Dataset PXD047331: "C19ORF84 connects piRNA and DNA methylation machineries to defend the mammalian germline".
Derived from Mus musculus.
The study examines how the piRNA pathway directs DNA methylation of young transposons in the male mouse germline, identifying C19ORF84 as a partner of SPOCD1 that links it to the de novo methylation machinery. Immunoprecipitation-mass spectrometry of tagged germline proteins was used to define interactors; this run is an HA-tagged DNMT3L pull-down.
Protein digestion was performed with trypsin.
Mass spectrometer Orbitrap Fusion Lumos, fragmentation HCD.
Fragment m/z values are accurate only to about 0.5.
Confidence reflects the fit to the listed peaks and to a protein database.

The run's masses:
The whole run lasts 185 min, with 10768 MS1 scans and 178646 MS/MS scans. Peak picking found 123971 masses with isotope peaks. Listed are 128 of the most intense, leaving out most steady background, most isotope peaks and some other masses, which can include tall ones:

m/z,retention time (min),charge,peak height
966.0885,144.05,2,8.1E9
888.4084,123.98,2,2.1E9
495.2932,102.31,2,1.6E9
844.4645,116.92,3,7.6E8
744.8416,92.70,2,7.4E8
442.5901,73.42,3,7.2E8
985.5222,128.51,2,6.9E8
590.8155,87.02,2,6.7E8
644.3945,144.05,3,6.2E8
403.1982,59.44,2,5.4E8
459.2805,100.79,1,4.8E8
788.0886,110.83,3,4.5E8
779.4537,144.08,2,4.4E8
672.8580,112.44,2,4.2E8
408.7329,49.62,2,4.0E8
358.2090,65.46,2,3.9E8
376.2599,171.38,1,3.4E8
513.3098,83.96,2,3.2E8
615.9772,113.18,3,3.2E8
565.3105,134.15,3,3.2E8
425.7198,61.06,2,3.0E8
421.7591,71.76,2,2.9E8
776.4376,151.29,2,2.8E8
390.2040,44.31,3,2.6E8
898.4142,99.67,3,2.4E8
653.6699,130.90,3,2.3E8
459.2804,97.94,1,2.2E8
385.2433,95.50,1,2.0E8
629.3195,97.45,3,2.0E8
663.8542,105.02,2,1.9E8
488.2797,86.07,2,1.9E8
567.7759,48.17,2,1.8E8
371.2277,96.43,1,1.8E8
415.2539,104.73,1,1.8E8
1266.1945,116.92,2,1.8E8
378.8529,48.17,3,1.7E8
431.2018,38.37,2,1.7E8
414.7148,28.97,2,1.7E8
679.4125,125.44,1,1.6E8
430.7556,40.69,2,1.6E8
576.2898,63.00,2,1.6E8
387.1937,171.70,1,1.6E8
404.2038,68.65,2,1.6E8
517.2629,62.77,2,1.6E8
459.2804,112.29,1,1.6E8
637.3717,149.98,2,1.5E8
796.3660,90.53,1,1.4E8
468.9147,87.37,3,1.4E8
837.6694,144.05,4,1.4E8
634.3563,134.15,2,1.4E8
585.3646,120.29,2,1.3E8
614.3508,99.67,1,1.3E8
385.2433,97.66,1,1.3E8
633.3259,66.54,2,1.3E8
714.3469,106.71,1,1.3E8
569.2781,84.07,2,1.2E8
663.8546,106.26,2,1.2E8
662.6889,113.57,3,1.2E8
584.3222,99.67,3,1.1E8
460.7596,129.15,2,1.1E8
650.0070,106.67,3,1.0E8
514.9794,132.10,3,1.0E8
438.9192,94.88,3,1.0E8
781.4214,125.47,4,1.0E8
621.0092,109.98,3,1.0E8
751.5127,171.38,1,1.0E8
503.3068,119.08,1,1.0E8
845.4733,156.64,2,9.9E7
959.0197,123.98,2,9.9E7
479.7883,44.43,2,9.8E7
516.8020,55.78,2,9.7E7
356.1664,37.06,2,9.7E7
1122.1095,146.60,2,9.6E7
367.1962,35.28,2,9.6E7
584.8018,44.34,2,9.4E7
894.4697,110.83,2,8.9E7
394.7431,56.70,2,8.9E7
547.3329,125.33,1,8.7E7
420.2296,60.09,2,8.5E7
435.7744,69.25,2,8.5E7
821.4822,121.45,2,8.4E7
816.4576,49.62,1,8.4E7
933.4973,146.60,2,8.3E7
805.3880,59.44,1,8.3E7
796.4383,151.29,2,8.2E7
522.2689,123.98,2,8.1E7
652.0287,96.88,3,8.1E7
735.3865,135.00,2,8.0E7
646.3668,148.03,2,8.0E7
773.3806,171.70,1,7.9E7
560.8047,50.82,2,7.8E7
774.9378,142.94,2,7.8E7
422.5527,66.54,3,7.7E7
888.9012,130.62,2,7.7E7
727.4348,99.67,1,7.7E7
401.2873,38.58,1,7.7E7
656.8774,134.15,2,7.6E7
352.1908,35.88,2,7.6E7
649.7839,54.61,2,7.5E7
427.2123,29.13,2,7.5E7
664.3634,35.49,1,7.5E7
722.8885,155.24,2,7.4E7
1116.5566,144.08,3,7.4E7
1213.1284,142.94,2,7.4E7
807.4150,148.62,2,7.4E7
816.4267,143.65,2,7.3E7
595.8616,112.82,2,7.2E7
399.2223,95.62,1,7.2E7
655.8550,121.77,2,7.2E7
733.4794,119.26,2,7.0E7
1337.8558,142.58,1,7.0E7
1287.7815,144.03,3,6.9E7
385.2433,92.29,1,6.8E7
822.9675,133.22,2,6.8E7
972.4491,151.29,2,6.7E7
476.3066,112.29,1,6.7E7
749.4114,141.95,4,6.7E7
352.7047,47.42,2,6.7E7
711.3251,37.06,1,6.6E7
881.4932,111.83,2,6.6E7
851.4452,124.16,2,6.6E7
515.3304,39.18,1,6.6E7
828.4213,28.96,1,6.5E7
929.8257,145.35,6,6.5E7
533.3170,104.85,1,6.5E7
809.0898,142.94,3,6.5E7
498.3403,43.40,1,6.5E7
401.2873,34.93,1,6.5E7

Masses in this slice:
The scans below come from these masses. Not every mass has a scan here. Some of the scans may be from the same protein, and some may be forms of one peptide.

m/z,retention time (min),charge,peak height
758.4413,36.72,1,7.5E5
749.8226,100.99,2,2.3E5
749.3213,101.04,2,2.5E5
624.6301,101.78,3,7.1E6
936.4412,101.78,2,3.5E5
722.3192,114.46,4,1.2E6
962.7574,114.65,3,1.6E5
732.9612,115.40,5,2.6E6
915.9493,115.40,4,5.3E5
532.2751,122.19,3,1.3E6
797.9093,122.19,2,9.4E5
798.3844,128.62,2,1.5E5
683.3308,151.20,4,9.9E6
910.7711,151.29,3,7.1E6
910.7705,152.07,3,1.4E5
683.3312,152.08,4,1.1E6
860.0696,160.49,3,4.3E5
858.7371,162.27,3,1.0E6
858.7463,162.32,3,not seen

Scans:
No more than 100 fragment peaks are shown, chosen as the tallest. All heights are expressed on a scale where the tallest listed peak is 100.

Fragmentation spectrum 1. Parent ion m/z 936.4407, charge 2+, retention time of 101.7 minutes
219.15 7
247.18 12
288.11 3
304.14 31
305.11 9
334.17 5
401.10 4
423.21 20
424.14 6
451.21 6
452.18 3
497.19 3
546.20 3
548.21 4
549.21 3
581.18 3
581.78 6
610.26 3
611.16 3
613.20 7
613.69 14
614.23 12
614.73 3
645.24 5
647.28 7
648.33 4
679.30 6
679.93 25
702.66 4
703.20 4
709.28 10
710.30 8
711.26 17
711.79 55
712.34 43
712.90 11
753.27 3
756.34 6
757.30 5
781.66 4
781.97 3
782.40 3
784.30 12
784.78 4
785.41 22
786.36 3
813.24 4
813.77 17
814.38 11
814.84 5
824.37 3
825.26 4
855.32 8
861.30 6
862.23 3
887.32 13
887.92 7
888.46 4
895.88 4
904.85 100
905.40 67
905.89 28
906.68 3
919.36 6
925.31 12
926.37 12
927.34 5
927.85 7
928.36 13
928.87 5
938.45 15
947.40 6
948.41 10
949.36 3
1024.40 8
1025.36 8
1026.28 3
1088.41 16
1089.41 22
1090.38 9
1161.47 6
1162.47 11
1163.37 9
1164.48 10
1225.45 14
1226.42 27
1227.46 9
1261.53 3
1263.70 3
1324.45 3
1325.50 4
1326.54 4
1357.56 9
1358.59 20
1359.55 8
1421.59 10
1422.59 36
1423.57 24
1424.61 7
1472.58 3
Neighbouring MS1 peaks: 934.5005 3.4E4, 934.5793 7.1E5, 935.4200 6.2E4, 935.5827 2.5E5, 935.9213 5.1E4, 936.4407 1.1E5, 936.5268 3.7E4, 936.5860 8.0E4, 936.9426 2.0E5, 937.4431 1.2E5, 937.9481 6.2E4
Fragment assignments:
610.26 → y5
709.28 → y6 +V
824.37 → y7 +D
925.31 → y8 +T
1088.41 → y9 +Y
1225.45 → y10 +H
613.69 → y10++
1324.45 → y11 +V
1421.59 → y12 +P
711.79 → y12++
784.78 → y13++ +F
813.77 → y14++ +G
887.32 → y15++ +F
247.18 → b2 +VF
304.14 → b3 +G
451.21 → b4 +F
548.21 → b5 +P
647.28 → b6 +V
784.30 → b7 +H
947.40 → b8 +Y
219.15 → a2
423.21 → a4
756.34 → a7
928.36 → parent-NH3++
Assignment: VFGFPVHYTDVSNM(+15.99)SR, high
Protein: DNA (cytosine-5)-methyltransferase 3A (Dnmt3a, O88508)

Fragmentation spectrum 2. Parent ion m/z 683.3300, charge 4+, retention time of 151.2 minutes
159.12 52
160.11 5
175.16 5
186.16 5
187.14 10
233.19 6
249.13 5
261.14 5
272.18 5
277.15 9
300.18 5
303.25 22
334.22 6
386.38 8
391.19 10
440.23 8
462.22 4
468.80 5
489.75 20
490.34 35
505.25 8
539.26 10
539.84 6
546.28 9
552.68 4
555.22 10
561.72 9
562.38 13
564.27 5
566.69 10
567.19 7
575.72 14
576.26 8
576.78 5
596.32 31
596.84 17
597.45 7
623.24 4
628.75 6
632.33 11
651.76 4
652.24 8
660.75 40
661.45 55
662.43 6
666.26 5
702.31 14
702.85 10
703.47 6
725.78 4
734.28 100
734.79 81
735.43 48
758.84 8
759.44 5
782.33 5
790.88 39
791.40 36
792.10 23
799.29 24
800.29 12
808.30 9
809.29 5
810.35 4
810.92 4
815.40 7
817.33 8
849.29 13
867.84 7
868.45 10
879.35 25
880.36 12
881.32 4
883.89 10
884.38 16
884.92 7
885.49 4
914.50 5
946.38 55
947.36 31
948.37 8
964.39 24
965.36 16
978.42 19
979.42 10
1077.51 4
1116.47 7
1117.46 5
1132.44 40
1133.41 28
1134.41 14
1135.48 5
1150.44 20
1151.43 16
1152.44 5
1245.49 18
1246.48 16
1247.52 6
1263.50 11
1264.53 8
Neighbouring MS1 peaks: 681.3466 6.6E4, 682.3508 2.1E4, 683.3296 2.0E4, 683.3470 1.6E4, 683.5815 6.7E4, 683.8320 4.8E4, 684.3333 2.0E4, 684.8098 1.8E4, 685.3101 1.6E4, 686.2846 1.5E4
Fragment assignments:
175.16 → y1 +R
303.25 → y2 +K
505.25 → y4 +SD
661.45 → y6 +GV
808.30 → y7 +M(+15.99)
879.35 → y8 +A
440.23 → y8++
978.42 → y9 +V
489.75 → y9++
1077.51 → y10 +V
539.26 → y10++
596.32 → y11++ +N
660.75 → y12++ +E
734.28 → y13++ +F
790.88 → y14++ +L
884.38 → y15++ +W
187.14 → b2 +EG
817.33 → b7
964.39 → b8 +F
1150.44 → b9 +W
575.72 → b9++
1263.50 → b10 +L
632.33 → b10++
555.22 → b5-H2O
799.29 → b7-H2O
946.38 → b8-H2O
1132.44 → b9-H2O
1245.49 → b10-H2O
159.12 → imm(W)
662.43 → y6 iso1
809.29 → y7 iso1
880.36 → y8 iso1
947.36 → b8-H2O iso1
965.36 → b8 iso1
979.42 → y9 iso1
1133.41 → b9-H2O iso1
1151.43 → b9 iso1
1246.48 → b10-H2O iso1
1264.53 → b10 iso1
Assignment: EGDDRPFFWLFENVVAM(+15.99)GVSDKR, high
Protein: DNA (cytosine-5)-methyltransferase 3A (Dnmt3a, O88508)

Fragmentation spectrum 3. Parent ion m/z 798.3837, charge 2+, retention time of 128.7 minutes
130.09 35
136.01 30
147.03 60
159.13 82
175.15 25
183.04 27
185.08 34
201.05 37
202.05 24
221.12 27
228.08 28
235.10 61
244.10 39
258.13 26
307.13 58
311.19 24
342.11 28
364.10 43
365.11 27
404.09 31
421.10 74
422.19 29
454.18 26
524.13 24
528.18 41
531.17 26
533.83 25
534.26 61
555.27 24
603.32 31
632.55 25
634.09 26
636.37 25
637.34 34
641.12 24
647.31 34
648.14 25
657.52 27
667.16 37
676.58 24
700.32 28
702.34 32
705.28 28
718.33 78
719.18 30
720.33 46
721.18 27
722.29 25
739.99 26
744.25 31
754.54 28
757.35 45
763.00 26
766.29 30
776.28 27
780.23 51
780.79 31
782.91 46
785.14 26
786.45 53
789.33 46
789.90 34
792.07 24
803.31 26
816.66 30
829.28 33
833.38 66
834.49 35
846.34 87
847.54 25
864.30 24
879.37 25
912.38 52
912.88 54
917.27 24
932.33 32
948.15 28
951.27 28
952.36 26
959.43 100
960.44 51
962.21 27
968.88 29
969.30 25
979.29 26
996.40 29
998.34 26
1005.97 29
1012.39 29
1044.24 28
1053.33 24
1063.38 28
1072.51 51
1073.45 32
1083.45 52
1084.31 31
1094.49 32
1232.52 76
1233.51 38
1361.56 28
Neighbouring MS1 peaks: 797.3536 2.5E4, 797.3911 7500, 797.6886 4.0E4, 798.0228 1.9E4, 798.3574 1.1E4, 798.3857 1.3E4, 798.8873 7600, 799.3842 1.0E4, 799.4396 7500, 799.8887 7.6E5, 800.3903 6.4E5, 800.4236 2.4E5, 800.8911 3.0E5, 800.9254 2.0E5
Fragment assignments:
147.03 → y1 +K
307.13 → y2 +C(+57.02)
421.10 → y3 +N
534.26 → y4 +L
647.31 → y5 +L
718.33 → y6 +A
846.34 → y7 +Q
959.43 → y8 +L
1072.51 → y9 +L
1232.52 → y10 +C(+57.02)
1361.56 → y11 +E
235.10 → b2 +M(+15.99)S
364.10 → b3 +E
524.13 → b4 +C(+57.02)
700.32 → y6-H2O
789.33 → parent-H2O++
422.19 → y3 iso1
719.18 → y6 iso1
847.54 → y7 iso1
960.44 → y8 iso1
1073.45 → y9 iso1
1233.51 → y10 iso1
Assignment: M(+15.99)SEC(+57.02)LLQALLNC(+57.02)K, high
Protein: S1 RNA-binding domain-containing protein 1 (Srbd1, Q497V5)

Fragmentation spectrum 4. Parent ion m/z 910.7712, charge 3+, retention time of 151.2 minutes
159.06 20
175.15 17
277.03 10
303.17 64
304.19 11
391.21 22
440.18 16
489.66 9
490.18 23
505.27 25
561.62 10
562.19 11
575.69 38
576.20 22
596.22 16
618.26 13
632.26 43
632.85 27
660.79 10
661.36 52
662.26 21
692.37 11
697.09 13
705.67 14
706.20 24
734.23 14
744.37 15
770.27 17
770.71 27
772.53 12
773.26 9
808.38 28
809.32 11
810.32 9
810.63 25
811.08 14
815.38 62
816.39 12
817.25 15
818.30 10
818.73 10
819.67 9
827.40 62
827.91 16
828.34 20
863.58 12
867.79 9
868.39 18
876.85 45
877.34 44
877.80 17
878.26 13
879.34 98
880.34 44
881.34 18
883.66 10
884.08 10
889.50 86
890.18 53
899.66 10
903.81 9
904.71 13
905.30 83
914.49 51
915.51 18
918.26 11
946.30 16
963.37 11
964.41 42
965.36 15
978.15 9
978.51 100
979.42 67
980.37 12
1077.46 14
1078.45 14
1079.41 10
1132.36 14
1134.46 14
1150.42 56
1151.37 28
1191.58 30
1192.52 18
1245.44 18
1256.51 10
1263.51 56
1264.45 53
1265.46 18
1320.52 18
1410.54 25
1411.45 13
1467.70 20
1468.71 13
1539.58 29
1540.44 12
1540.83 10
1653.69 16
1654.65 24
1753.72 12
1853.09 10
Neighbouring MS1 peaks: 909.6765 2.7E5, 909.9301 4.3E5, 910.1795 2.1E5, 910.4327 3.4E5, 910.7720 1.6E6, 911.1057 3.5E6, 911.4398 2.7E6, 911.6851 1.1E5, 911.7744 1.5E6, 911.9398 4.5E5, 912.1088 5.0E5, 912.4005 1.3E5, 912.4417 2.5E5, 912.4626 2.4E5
The same neutral mass as scan 2, at another charge and at about the same time. Shared peaks include scan 2's y8, y8++, y9, y10, y11++, y12++, y13++ and y15++.
Fragment assignments:
175.15 → y1 +R
303.17 → y2 +K
505.27 → y4 +SD
661.36 → y6 +GV
808.38 → y7 +M(+15.99)
879.34 → y8 +A
440.18 → y8++
978.51 → y9 +V
1077.46 → y10 +V
1191.58 → y11 +N
596.22 → y11++
1320.52 → y12 +E
660.79 → y12++
1467.70 → y13 +F
734.23 → y13++
884.08 → y15++ +WL
810.63 → y20+++
817.25 → b7
964.41 → b8 +F
1150.42 → b9 +W
575.69 → b9++
1263.51 → b10 +L
632.26 → b10++
1410.54 → b11 +F
705.67 → b11++
1539.58 → b12 +E
770.27 → b12++
1653.69 → b13 +N
827.40 → b13++
876.85 → b14++ +V
946.30 → b8-H2O
1132.36 → b9-H2O
1245.44 → b10-H2O
490.18 → y13+++ or y9++
867.79 → y22+++ or b14-H2O++
904.71 → parent-H2O+++
159.06 → imm(W)
662.26 → y6 iso1
809.32 → y7 iso1
818.30 → b7 iso1
880.34 → y8 iso1
965.36 → b8 iso1
979.42 → y9 iso1
1151.37 → b9 iso1
1192.52 → y11 iso1
1264.45 → b10 iso1
1411.45 → b11 iso1
1468.71 → y13 iso1
1540.44 → b12 iso1
Assignment: EGDDRPFFWLFENVVAM(+15.99)GVSDKR, high
Protein: DNA (cytosine-5)-methyltransferase 3A (Dnmt3a, O88508)

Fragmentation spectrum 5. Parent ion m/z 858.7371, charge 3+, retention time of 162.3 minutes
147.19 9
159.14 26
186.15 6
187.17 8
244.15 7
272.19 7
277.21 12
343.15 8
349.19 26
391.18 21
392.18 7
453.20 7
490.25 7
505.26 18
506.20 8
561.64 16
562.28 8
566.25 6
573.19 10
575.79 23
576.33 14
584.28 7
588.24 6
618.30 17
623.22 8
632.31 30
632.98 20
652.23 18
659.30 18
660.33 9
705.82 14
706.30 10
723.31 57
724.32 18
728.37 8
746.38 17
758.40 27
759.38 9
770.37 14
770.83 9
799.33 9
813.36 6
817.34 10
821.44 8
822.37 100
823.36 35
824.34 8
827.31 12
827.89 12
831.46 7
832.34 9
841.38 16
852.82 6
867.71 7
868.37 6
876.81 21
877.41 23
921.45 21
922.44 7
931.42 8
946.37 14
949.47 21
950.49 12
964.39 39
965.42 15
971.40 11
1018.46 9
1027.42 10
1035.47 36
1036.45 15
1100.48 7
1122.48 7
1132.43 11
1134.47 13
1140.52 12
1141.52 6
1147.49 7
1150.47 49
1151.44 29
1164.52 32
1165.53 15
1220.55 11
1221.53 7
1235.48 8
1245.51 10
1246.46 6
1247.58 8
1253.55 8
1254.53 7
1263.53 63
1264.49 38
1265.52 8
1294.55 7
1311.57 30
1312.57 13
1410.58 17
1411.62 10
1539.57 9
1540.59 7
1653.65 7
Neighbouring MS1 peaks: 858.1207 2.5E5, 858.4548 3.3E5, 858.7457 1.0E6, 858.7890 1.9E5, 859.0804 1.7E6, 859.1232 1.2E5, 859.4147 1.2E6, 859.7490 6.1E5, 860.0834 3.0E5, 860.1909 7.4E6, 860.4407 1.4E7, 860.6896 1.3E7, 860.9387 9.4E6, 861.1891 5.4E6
Compared with scan 2, this peptide measures about 156.10 Da lighter. Shared peaks include that scan's b2, b7, b8, b9, b9++, b10 and b10++. Shifted by that mass: that scan's y2 to 147.19 (y1 here), y4 to 349.19 (y3 here), y6 to 505.26 (y5 here), y7 to 652.23 (y6 here), y8 to 723.31 (y7 here).
Fragment assignments:
147.19 → y1 +K
349.19 → y3 +SD
505.26 → y5 +GV
652.23 → y6 +M(+15.99)
723.31 → y7 +A
822.37 → y8 +V
921.45 → y9 +V
1035.47 → y10 +N
1164.52 → y11 +E
1311.57 → y12 +F
758.40 → y19+++
187.17 → b2 +EG
573.19 → b5 +DDR
817.34 → b7 +PF
964.39 → b8 +F
1150.47 → b9 +W
575.79 → b9++
1263.53 → b10 +L
632.31 → b10++
1410.58 → b11 +F
705.82 → b11++
1539.57 → b12 +E
770.37 → b12++
1653.65 → b13 +N
827.31 → b13++
876.81 → b14++ +V
244.15 → y2-H2O
1018.46 → y10-NH3
1147.49 → y11-NH3
1294.55 → y12-NH3
799.33 → b7-H2O
946.37 → b8-H2O
1132.43 → b9-H2O
1245.51 → b10-H2O
1122.48 → a9
852.82 → parent-H2O+++
159.14 → imm(W)
506.20 → y5 iso1
724.32 → y7 iso1
823.36 → y8 iso1
922.44 → y9 iso1
965.42 → b8 iso1
1036.45 → y10 iso1
1151.44 → b9 iso1
1165.53 → y11 iso1
1264.49 → b10 iso1
1312.57 → y12 iso1
1411.62 → b11 iso1
1540.59 → b12 iso1
Assignment: EGDDRPFFWLFENVVAM(+15.99)GVSDK, high
Protein: DNA (cytosine-5)-methyltransferase 3A (Dnmt3a, O88508)

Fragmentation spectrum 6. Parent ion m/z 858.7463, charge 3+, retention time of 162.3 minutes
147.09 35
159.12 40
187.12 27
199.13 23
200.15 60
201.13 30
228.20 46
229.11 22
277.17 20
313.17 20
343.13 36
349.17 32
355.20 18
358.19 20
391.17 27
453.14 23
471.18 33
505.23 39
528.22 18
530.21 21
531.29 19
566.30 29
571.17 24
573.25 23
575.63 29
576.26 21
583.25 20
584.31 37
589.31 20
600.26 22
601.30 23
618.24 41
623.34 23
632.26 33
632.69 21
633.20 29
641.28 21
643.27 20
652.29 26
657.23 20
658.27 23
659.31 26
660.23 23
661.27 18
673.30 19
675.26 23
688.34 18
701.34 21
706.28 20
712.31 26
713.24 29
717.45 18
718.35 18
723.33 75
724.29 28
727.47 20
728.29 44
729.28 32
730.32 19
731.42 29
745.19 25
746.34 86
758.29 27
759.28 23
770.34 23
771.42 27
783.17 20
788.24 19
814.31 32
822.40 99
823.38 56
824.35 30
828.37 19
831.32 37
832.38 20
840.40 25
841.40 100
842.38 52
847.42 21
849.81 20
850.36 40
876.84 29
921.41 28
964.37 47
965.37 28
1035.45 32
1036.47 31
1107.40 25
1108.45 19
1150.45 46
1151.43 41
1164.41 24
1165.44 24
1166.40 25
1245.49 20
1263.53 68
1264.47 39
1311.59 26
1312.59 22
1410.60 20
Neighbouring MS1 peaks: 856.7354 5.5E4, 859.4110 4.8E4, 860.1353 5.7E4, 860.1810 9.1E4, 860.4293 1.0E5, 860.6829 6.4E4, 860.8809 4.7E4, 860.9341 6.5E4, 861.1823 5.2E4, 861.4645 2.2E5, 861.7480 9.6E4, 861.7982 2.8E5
The same precursor as scan 5 and at about the same time. Shared peaks include that scan's y3, y5, y6, y7, y8, y9, y10 and y12.
Fragment assignments:
147.09 → y1 +K
349.17 → y3 +SD
505.23 → y5 +GV
652.29 → y6 +M(+15.99)
723.33 → y7 +A
822.40 → y8 +V
921.41 → y9 +V
1035.45 → y10 +N
583.25 → y11++ +E
1311.59 → y12 +F
187.12 → b2 +EG
573.25 → b5 +DDR
964.37 → b8 +PFF
1150.45 → b9 +W
1263.53 → b10 +L
632.26 → b10++
1410.60 → b11 +F
770.34 → b12++ +E
876.84 → b14++ +NV
706.28 → y7-NH3 or b11++
159.12 → imm(W)
724.29 → y7 iso1
823.38 → y8 iso1
965.37 → b8 iso1
1151.43 → b9 iso1
1264.47 → b10 iso1
1312.59 → y12 iso1
Assignment: EGDDRPFFWLFENVVAM(+15.99)GVSDK, fairly high
Protein: DNA (cytosine-5)-methyltransferase 3A (Dnmt3a, O88508)

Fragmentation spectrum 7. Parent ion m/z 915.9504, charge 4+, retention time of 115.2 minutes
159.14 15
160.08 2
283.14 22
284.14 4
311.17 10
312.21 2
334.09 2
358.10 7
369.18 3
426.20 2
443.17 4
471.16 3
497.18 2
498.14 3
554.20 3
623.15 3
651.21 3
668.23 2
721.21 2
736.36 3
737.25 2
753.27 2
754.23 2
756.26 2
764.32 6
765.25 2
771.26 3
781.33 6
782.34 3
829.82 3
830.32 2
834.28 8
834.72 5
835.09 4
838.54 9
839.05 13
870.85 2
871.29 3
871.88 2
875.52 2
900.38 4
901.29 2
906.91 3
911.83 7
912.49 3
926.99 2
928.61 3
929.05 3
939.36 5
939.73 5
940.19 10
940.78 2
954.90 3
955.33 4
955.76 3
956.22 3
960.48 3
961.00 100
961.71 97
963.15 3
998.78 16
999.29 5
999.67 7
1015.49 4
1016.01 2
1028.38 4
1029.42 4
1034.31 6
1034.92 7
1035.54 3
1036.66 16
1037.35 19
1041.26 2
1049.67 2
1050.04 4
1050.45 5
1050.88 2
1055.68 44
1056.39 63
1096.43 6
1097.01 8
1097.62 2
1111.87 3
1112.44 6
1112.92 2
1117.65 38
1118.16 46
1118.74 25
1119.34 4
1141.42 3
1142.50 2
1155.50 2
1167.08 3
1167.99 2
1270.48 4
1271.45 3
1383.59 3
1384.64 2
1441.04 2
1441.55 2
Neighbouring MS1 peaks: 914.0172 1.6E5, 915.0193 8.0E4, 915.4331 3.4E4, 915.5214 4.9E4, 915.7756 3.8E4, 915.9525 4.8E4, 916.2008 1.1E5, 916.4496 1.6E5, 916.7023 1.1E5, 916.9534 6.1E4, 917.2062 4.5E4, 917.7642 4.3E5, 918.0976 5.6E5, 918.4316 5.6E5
Fragment assignments:
369.18 → y3 +HGR
498.14 → y4 +E
771.26 → y6 +C(+57.02)L
900.38 → y7 +E
1028.38 → y8 +Q
1141.42 → y9 +L
1270.48 → y10 +E
998.78 → y26+++
1036.66 → y27+++ +N
1117.65 → y29+++ +WG
311.17 → b2 +YF
497.18 → b3 +W
554.20 → b4 +G
668.23 → b5 +N
781.33 → b6 +L
651.21 → b5-NH3
283.14 → a2
961.00 → b17++ or y25+++
1055.68 → y28+++ or b27+++
159.14 → imm(W)
782.34 → b6 iso1
901.29 → y7 iso1
1142.50 → y9 iso1
1271.45 → y10 iso1
Assignment: YFWGNLPGM(+15.99)NRPLASTVNDKLELQEC(+57.02)LEHGR, high
Protein: DNA (cytosine-5)-methyltransferase 3A (Dnmt3a, O88508)

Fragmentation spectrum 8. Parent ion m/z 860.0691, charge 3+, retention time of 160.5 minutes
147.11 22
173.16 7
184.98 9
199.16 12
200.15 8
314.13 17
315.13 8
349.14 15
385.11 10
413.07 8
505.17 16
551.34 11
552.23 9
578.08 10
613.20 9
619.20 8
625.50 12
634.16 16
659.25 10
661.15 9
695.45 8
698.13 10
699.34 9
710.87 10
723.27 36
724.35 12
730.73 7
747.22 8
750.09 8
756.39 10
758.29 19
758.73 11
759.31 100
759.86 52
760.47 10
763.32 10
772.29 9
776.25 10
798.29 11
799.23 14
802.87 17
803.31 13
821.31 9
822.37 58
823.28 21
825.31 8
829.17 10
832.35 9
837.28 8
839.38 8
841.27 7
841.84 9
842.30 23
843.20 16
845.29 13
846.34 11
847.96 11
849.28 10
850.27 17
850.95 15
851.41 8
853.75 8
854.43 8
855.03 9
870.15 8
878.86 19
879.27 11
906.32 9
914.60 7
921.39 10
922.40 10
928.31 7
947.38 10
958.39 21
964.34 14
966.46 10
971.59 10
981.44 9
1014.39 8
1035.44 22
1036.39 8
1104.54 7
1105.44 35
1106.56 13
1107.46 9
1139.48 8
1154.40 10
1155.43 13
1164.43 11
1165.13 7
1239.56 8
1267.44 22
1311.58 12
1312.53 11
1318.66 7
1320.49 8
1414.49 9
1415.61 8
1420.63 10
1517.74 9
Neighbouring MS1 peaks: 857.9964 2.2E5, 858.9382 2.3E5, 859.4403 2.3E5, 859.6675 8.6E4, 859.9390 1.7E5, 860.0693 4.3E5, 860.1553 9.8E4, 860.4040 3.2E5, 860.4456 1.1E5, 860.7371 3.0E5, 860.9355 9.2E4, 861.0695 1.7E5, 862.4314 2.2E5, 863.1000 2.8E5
Relative to scan 6, this peptide measures about 3.97 Da heavier. Shared peaks include scan 6's y1, y3, y5, y7, y8, y9, y10 and y12. Moved by the same mass, divided by the ion's charge: scan 6's b9 to 1154.40, b10 to 1267.44, b11 to 1414.49, b12++ to 772.29, b14++ to 878.86.
Fragment assignments:
147.11 → y1 +K
349.14 → y3 +SD
505.17 → y5 +GV
723.27 → y7 +AM(+15.99)
822.37 → y8 +V
921.39 → y9 +V
1035.44 → y10 +N
1164.43 → y11 +E
1311.58 → y12 +F
1139.48 → y19++
759.31 → y19+++
964.34 → b8
1154.40 → b9 +W(+3.99)
1267.44 → b10 +L
1414.49 → b11 +F
772.29 → b12++ +E
878.86 → b14++ +NV
928.31 → b15++ +V
799.23 → b7-H2O
763.32 → b12-H2O++
1239.56 → a10
634.16 → b10++ or y6-H2O
724.35 → y7 iso1
823.28 → y8 iso1
1036.39 → y10 iso1
1312.53 → y12 iso1
1415.61 → b11 iso1
Assignment: EGDDRPFFW(+3.99)LFENVVAM(+15.99)GVSDK, medium
Protein: DNA (cytosine-5)-methyltransferase 3A (Dnmt3a, O88508), if the peptide is right

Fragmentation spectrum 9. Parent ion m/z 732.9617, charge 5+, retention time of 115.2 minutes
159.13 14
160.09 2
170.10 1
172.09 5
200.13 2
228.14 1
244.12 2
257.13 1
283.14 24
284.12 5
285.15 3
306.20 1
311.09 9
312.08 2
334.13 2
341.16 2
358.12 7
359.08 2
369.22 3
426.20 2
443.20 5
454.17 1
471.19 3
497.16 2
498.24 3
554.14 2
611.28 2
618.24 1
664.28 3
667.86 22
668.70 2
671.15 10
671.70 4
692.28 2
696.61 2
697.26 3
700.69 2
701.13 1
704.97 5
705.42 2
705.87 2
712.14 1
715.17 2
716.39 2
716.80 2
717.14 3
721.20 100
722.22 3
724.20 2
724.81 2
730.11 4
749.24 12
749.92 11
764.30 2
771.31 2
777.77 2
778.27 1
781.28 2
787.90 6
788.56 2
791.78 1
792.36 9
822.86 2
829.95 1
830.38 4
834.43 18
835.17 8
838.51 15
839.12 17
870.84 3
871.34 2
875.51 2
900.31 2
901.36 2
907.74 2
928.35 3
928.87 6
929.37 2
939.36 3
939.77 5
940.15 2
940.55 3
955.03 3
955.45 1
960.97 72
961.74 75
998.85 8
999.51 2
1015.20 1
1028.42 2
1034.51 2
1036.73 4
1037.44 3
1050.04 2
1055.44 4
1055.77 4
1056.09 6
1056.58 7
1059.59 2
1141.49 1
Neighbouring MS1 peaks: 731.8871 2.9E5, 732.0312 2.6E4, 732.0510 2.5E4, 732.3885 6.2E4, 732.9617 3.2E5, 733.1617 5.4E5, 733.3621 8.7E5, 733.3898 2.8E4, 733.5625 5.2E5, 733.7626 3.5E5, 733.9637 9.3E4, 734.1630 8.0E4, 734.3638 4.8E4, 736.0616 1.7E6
The same neutral mass as scan 7, at another charge and at about the same time. The peaks in common include scan 7's b2, b3, b4, b6, y3, y4, y7 and y26+++.
Fragment assignments:
369.22 → y3 +HGR
498.24 → y4 +E
900.31 → y7 +EC(+57.02)L
998.85 → y26+++
311.09 → b2 +YF
497.16 → b3 +W
554.14 → b4 +G
781.28 → b6 +NL
764.30 → b6-NH3
283.14 → a2
960.97 → b17++ or y25+++
159.13 → imm(W)
Assignment: YFWGNLPGM(+15.99)NRPLASTVNDKLELQEC(+57.02)LEHGR, high
Protein: DNA (cytosine-5)-methyltransferase 3A (Dnmt3a, O88508)

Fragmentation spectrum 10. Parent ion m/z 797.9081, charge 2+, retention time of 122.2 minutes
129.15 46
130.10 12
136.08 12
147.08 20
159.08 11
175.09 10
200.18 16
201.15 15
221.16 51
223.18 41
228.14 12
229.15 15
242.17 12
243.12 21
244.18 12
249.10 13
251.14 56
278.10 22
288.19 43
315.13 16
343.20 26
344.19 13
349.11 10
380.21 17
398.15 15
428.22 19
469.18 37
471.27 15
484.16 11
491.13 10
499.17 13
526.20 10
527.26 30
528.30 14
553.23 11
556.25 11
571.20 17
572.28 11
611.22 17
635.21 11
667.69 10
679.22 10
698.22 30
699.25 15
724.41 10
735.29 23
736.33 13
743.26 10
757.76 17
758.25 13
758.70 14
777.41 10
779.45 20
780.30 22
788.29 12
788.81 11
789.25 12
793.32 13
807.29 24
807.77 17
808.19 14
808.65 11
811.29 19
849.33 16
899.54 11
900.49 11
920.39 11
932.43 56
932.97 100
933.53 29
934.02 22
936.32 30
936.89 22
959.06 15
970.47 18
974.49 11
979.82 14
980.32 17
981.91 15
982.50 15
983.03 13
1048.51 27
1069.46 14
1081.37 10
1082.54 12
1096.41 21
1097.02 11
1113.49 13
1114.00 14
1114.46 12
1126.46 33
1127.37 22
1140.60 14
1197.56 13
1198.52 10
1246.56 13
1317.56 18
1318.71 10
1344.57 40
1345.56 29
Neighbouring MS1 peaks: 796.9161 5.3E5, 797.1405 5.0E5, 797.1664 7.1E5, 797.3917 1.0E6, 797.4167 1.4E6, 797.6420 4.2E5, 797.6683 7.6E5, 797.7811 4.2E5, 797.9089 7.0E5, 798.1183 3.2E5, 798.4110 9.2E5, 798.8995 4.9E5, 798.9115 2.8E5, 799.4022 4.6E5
Fragment assignments:
278.10 → y2 +C(+57.02)V
349.11 → y3 +A
788.29 → y6 +EYF
1126.46 → y9 +PLK
1197.56 → y10 +A
1344.57 → y11 +F
251.14 → b2 +HL
398.15 → b3 +F
469.18 → b4 +A
679.22 → b6 +PL
807.29 → b7 +K
936.32 → b8 +E
1246.56 → b10 +YF
1317.56 → b11 +A
380.21 → b3-H2O
1082.54 → b9-NH3
223.18 → a2
788.81 → parent-H2O++
136.08 → imm(Y)
1127.37 → y9 iso1
1198.52 → y10 iso1
1318.71 → b11 iso1
1345.56 → y11 iso1
Assignment: HLFAPLKEYFAC(+57.02)V, high
Protein: DNA (cytosine-5)-methyltransferase 3A (Dnmt3a, O88508)

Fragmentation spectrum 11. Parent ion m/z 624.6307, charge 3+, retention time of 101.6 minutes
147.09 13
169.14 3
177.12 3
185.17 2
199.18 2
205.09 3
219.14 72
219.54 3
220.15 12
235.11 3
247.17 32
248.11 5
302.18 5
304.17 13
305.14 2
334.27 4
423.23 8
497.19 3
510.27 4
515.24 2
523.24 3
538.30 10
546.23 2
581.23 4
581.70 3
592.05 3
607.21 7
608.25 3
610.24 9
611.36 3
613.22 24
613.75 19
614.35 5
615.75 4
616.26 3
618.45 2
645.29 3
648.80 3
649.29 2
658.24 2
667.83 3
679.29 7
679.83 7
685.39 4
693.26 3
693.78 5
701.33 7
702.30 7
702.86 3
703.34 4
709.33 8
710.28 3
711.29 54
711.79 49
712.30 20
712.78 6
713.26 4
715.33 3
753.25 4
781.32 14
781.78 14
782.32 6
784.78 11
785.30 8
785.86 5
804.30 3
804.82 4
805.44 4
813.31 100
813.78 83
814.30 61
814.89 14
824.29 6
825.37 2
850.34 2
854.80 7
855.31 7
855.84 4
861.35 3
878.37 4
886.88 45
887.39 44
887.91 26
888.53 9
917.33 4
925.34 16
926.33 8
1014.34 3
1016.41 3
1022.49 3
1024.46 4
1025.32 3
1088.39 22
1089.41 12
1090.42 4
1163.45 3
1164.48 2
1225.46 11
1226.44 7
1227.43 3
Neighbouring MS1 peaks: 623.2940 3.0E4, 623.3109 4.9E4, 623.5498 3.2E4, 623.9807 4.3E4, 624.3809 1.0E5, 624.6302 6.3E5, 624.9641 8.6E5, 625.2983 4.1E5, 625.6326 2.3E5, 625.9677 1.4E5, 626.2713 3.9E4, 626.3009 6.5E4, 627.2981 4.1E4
The same neutral mass as scan 1, at another charge and at about the same time. Recurring here: scan 1's y8, y9, y10, y10++, y12++, y13++, y14++ and y15++.
Fragment assignments:
523.24 → y4
610.24 → y5 +S
709.33 → y6 +V
824.29 → y7 +D
925.34 → y8 +T
1088.39 → y9 +Y
1225.46 → y10 +H
613.22 → y10++
711.29 → y12++ +PV
784.78 → y13++ +F
813.31 → y14++ +G
886.88 → y15++ +F
247.17 → b2 +VF
304.17 → b3 +G
1163.45 → b10
219.14 → a2
611.36 → y5 iso1
710.28 → y6 iso1
825.37 → y7 iso1
926.33 → y8 iso1
1089.41 → y9 iso1
1164.48 → b10 iso1
1226.44 → y10 iso1
Assignment: VFGFPVHYTDVSNM(+15.99)SR, high
Protein: DNA (cytosine-5)-methyltransferase 3A (Dnmt3a, O88508)

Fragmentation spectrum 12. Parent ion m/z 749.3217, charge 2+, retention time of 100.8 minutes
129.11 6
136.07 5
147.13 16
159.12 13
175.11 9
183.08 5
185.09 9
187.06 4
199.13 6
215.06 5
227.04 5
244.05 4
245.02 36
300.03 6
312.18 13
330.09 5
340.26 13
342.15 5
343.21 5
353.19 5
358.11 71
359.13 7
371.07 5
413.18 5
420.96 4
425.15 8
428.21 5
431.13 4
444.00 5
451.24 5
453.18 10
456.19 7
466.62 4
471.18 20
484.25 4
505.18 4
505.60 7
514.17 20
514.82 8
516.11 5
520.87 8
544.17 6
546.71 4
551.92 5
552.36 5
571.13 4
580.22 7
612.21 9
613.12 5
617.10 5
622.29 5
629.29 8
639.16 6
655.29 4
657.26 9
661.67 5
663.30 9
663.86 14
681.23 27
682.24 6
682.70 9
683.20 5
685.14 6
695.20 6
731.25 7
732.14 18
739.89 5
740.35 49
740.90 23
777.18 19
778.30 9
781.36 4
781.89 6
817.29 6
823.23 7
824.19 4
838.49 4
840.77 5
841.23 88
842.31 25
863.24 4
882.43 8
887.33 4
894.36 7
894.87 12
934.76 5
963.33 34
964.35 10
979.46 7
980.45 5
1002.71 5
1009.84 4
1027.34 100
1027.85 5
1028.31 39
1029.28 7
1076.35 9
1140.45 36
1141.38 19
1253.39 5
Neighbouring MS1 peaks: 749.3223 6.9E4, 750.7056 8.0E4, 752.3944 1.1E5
Fragment assignments:
175.11 → y1 +R
451.24 → y3 +M(+15.99)E
580.22 → y4 +E
681.23 → y5 +T
841.23 → y6 +C(+57.02)
1027.34 → y7 +W
514.17 → y7++
1140.45 → y8 +L
245.02 → b2 +ED
358.11 → b3 +I
471.18 → b4 +L
657.26 → b5 +W
817.29 → b6 +C(+57.02)
663.30 → y5-H2O
823.23 → y6-H2O
227.04 → b2-H2O
453.18 → b4-H2O
330.09 → a3
629.29 → a5
740.35 → parent-H2O++
159.12 → imm(W)
359.13 → b3 iso1
682.24 → y5 iso1
842.31 → y6 iso1
1141.38 → y8 iso1
Assignment: EDILWC(+57.02)TEM(+15.99)ER, high
Protein: DNA (cytosine-5)-methyltransferase 3A (Dnmt3a, O88508)

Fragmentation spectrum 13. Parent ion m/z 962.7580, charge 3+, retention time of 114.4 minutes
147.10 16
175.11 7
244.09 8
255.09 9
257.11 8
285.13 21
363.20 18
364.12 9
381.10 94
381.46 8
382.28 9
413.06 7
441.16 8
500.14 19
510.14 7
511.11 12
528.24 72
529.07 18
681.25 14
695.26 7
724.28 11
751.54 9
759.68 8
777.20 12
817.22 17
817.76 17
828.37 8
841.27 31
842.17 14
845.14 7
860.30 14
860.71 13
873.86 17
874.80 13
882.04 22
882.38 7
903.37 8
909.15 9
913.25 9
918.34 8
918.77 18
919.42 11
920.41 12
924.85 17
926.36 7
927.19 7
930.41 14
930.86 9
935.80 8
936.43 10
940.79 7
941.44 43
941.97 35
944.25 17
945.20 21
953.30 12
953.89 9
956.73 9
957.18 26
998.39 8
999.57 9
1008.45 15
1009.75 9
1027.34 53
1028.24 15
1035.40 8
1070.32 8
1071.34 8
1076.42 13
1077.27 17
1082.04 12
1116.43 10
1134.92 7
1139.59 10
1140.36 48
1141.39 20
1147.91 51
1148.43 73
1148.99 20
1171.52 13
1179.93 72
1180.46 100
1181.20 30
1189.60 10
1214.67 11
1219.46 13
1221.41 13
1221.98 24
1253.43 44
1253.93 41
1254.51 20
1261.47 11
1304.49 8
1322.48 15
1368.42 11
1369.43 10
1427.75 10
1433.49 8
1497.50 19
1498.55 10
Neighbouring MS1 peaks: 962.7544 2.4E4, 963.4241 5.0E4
Relative to scan 12, the neutral mass is about 1388.62 Da heavier. Shared peaks include scan 12's y1, y5, y6, y7 and y8.
Fragment assignments:
175.11 → y1 +R
681.25 → y5
841.27 → y6 +C(+57.02)
1027.34 → y7 +W
1140.36 → y8 +L
1253.43 → y9 +I
1368.42 → y10 +D
1497.50 → y11 +E
1008.45 → y15++
1082.04 → y16++ +F
1180.46 → y18++ +PV
1253.93 → y19++ +F
1322.48 → y20++ +H
244.09 → b2 +DQ
381.10 → b3 +H
528.24 → b4 +F
724.28 → b6 +PV
1261.47 → b10
695.26 → b11++ +K
759.68 → b12++ +E
817.76 → b13++ +D
873.86 → b14++ +I
930.41 → b15++ +L
511.11 → b4-NH3
956.73 → parent-H2O+++
529.07 → b4 iso1
842.17 → y6 iso1
1028.24 → y7 iso1
1141.39 → y8 iso1
1369.43 → y10 iso1
1498.55 → y11 iso1
Assignment: DQHFPVFM(+15.99)NEKEDILWC(+57.02)TEM(+15.99)ER, high
Protein: DNA (cytosine-5)-methyltransferase 3A (Dnmt3a, O88508)

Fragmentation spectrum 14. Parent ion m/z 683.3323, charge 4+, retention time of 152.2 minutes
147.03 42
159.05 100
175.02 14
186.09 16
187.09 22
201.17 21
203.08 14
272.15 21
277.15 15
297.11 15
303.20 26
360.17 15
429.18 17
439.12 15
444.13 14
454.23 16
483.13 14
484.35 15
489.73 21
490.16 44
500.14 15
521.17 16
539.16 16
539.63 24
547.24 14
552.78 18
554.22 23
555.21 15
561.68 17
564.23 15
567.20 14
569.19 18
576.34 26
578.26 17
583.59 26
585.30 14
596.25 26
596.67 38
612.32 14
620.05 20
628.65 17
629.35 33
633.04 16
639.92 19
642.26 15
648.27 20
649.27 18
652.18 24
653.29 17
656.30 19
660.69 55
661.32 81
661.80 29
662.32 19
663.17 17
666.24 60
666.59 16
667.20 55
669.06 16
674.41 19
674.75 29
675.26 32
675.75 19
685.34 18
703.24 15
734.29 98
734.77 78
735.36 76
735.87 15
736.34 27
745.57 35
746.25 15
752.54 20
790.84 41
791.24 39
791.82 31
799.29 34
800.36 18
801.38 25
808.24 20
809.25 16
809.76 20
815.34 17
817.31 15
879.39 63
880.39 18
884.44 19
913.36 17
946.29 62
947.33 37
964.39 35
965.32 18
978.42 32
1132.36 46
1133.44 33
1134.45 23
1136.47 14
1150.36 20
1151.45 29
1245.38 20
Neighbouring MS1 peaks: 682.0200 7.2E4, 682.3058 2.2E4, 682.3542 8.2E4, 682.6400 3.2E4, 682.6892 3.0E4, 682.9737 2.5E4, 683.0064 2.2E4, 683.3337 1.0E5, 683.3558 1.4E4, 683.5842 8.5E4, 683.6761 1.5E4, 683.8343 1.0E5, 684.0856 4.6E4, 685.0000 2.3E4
Same neutral mass as scan 4, in a different charge state. Shared peaks include that scan's y2, y6, y7, y8, y9, y11++, y12++ and y13++.
Fragment assignments:
175.02 → y1 +R
303.20 → y2 +K
661.32 → y6
808.24 → y7 +M(+15.99)
879.39 → y8 +A
978.42 → y9 +V
596.67 → y11++ +NV
660.69 → y12++ +E
734.29 → y13++ +F
790.84 → y14++ +L
187.09 → b2 +EG
817.31 → b7
964.39 → b8 +F
1150.36 → b9 +W
799.29 → b7-H2O
159.05 → imm(W)
800.36 → b7-H2O iso1
880.39 → y8 iso1
965.32 → b8 iso1
Assignment: EGDDRPFFWLFENVVAM(+15.99)GVSDKR, high
Protein: DNA (cytosine-5)-methyltransferase 3A (Dnmt3a, O88508)

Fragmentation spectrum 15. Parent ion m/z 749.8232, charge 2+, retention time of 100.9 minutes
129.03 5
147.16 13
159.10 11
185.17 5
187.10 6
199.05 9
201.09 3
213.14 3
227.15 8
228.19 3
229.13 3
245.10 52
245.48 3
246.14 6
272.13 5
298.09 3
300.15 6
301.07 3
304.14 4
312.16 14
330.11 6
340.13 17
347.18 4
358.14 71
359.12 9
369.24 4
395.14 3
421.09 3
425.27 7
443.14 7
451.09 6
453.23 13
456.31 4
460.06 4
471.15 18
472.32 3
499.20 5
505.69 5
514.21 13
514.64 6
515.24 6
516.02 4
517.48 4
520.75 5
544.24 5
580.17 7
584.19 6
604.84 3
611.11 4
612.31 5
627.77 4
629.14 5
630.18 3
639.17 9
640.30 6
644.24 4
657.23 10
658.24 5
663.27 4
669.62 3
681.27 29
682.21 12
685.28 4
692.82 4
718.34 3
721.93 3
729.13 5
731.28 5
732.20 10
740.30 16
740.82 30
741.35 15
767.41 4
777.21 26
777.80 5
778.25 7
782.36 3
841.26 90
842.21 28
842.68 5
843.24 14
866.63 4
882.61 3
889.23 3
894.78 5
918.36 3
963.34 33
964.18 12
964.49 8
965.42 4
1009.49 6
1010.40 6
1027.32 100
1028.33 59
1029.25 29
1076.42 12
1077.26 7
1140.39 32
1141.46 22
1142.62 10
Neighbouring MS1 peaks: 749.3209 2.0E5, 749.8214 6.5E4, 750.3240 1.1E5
Fragment assignments:
304.14 → y2 +ER
451.09 → y3 +M(+15.99)
580.17 → y4 +E
681.27 → y5 +T
841.26 → y6 +C(+57.02)
1027.32 → y7 +W
514.21 → y7++
1140.39 → y8 +L
245.10 → b2 +ED
358.14 → b3 +I
471.15 → b4 +L
657.23 → b5 +W
918.36 → b7 +C(+57.02)T
663.27 → y5-H2O
227.15 → b2-H2O
340.13 → b3-H2O
453.23 → b4-H2O
639.17 → b5-H2O
330.11 → a3
443.14 → a4
740.30 → parent-H2O++
159.10 → imm(W)
359.12 → b3 iso1
472.32 → b4 iso1
658.24 → b5 iso1
682.21 → y5 iso1
842.21 → y6 iso1
1028.33 → y7 iso1
1141.46 → y8 iso1
Assignment: EDILWC(+57.02)TEM(+15.99)ER isolated at M+1, high
Protein: DNA (cytosine-5)-methyltransferase 3A (Dnmt3a, O88508)

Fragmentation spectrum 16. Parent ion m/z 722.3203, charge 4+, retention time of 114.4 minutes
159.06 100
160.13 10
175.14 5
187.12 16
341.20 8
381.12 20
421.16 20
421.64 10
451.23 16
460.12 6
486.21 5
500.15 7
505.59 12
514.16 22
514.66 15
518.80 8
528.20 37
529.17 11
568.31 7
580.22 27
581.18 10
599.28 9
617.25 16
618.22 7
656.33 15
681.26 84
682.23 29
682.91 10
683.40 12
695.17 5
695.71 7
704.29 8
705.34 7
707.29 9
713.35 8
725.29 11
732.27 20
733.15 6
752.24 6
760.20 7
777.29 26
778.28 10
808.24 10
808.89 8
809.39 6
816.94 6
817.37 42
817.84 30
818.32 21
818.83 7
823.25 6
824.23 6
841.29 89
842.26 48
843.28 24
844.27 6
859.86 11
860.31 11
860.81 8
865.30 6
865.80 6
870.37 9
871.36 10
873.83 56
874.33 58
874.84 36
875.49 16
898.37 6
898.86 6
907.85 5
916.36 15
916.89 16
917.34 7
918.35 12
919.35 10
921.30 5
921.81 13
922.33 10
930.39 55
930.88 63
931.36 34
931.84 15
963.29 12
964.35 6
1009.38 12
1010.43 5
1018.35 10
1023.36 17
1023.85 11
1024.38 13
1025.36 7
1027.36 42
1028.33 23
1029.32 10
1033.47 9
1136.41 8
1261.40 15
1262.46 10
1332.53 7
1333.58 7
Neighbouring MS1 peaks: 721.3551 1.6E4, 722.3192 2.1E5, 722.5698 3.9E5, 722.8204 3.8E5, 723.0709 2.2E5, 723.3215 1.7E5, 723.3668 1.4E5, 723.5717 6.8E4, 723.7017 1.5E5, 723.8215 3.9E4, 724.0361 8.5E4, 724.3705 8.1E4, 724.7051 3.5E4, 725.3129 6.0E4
Same neutral mass as scan 13, in a different charge state and at about the same time. Recurring here: that scan's b10, b13++, b14++, b15++, y1, y5, y6 and y7.
Fragment assignments:
175.14 → y1 +R
451.23 → y3 +M(+15.99)E
580.22 → y4 +E
681.26 → y5 +T
341.20 → y5++
841.29 → y6 +C(+57.02)
421.16 → y6++
1027.36 → y7 +W
514.16 → y7++
381.12 → b3 +DQH
528.20 → b4 +F
871.36 → b7 +PVF
1018.35 → b8 +M(+15.99)
1261.40 → b10 +NE
817.37 → b13++ +KED
874.33 → b14++ +I
930.88 → b15++ +L
1023.36 → b16++ +W
682.91 → b16+++
823.25 → y6-H2O
1009.38 → y7-H2O
707.29 → b6-NH3
500.15 → a4
159.06 → imm(W)
529.17 → b4 iso1
581.18 → y4 iso1
682.23 → y5 iso1
842.26 → y6 iso1
1028.33 → y7 iso1
1262.46 → b10 iso1
Assignment: DQHFPVFM(+15.99)NEKEDILWC(+57.02)TEM(+15.99)ER, high
Protein: DNA (cytosine-5)-methyltransferase 3A (Dnmt3a, O88508)

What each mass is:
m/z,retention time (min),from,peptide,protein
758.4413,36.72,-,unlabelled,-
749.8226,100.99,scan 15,EDILWC(+57.02)TEM(+15.99)ER isolated at M+1,Dnmt3a
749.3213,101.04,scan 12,EDILWC(+57.02)TEM(+15.99)ER,Dnmt3a
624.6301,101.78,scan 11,VFGFPVHYTDVSNM(+15.99)SR,Dnmt3a
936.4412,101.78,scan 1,VFGFPVHYTDVSNM(+15.99)SR,Dnmt3a
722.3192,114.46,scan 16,DQHFPVFM(+15.99)NEKEDILWC(+57.02)TEM(+15.99)ER,Dnmt3a
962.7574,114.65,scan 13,DQHFPVFM(+15.99)NEKEDILWC(+57.02)TEM(+15.99)ER,Dnmt3a
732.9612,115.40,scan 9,YFWGNLPGM(+15.99)NRPLASTVNDKLELQEC(+57.02)LEHGR,Dnmt3a
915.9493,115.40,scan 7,YFWGNLPGM(+15.99)NRPLASTVNDKLELQEC(+57.02)LEHGR,Dnmt3a
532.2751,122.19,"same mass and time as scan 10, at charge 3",HLFAPLKEYFAC(+57.02)V,Dnmt3a
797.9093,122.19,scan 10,HLFAPLKEYFAC(+57.02)V,Dnmt3a
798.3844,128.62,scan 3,M(+15.99)SEC(+57.02)LLQALLNC(+57.02)K,Srbd1
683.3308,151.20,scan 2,EGDDRPFFWLFENVVAM(+15.99)GVSDKR,Dnmt3a
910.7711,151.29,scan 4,EGDDRPFFWLFENVVAM(+15.99)GVSDKR,Dnmt3a
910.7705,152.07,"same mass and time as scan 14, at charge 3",EGDDRPFFWLFENVVAM(+15.99)GVSDKR,Dnmt3a
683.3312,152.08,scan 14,EGDDRPFFWLFENVVAM(+15.99)GVSDKR,Dnmt3a
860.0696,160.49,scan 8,EGDDRPFFW(+3.99)LFENVVAM(+15.99)GVSDK (uncertain),"Dnmt3a, if the peptide is right"
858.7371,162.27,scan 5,EGDDRPFFWLFENVVAM(+15.99)GVSDK,Dnmt3a
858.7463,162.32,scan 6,EGDDRPFFWLFENVVAM(+15.99)GVSDK,Dnmt3a

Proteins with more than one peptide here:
- Scans 1, 2, 4, 5, 6, 7, 9, 10, 11, 12, 13, 14, 15 and 16: 7 peptides of DNA (cytosine-5)-methyltransferase 3A (Dnmt3a, O88508). These scans cover residues 741-763, 789-819, 841-878 and 896-908 of its 908 residues. Scan 8 may belong here too.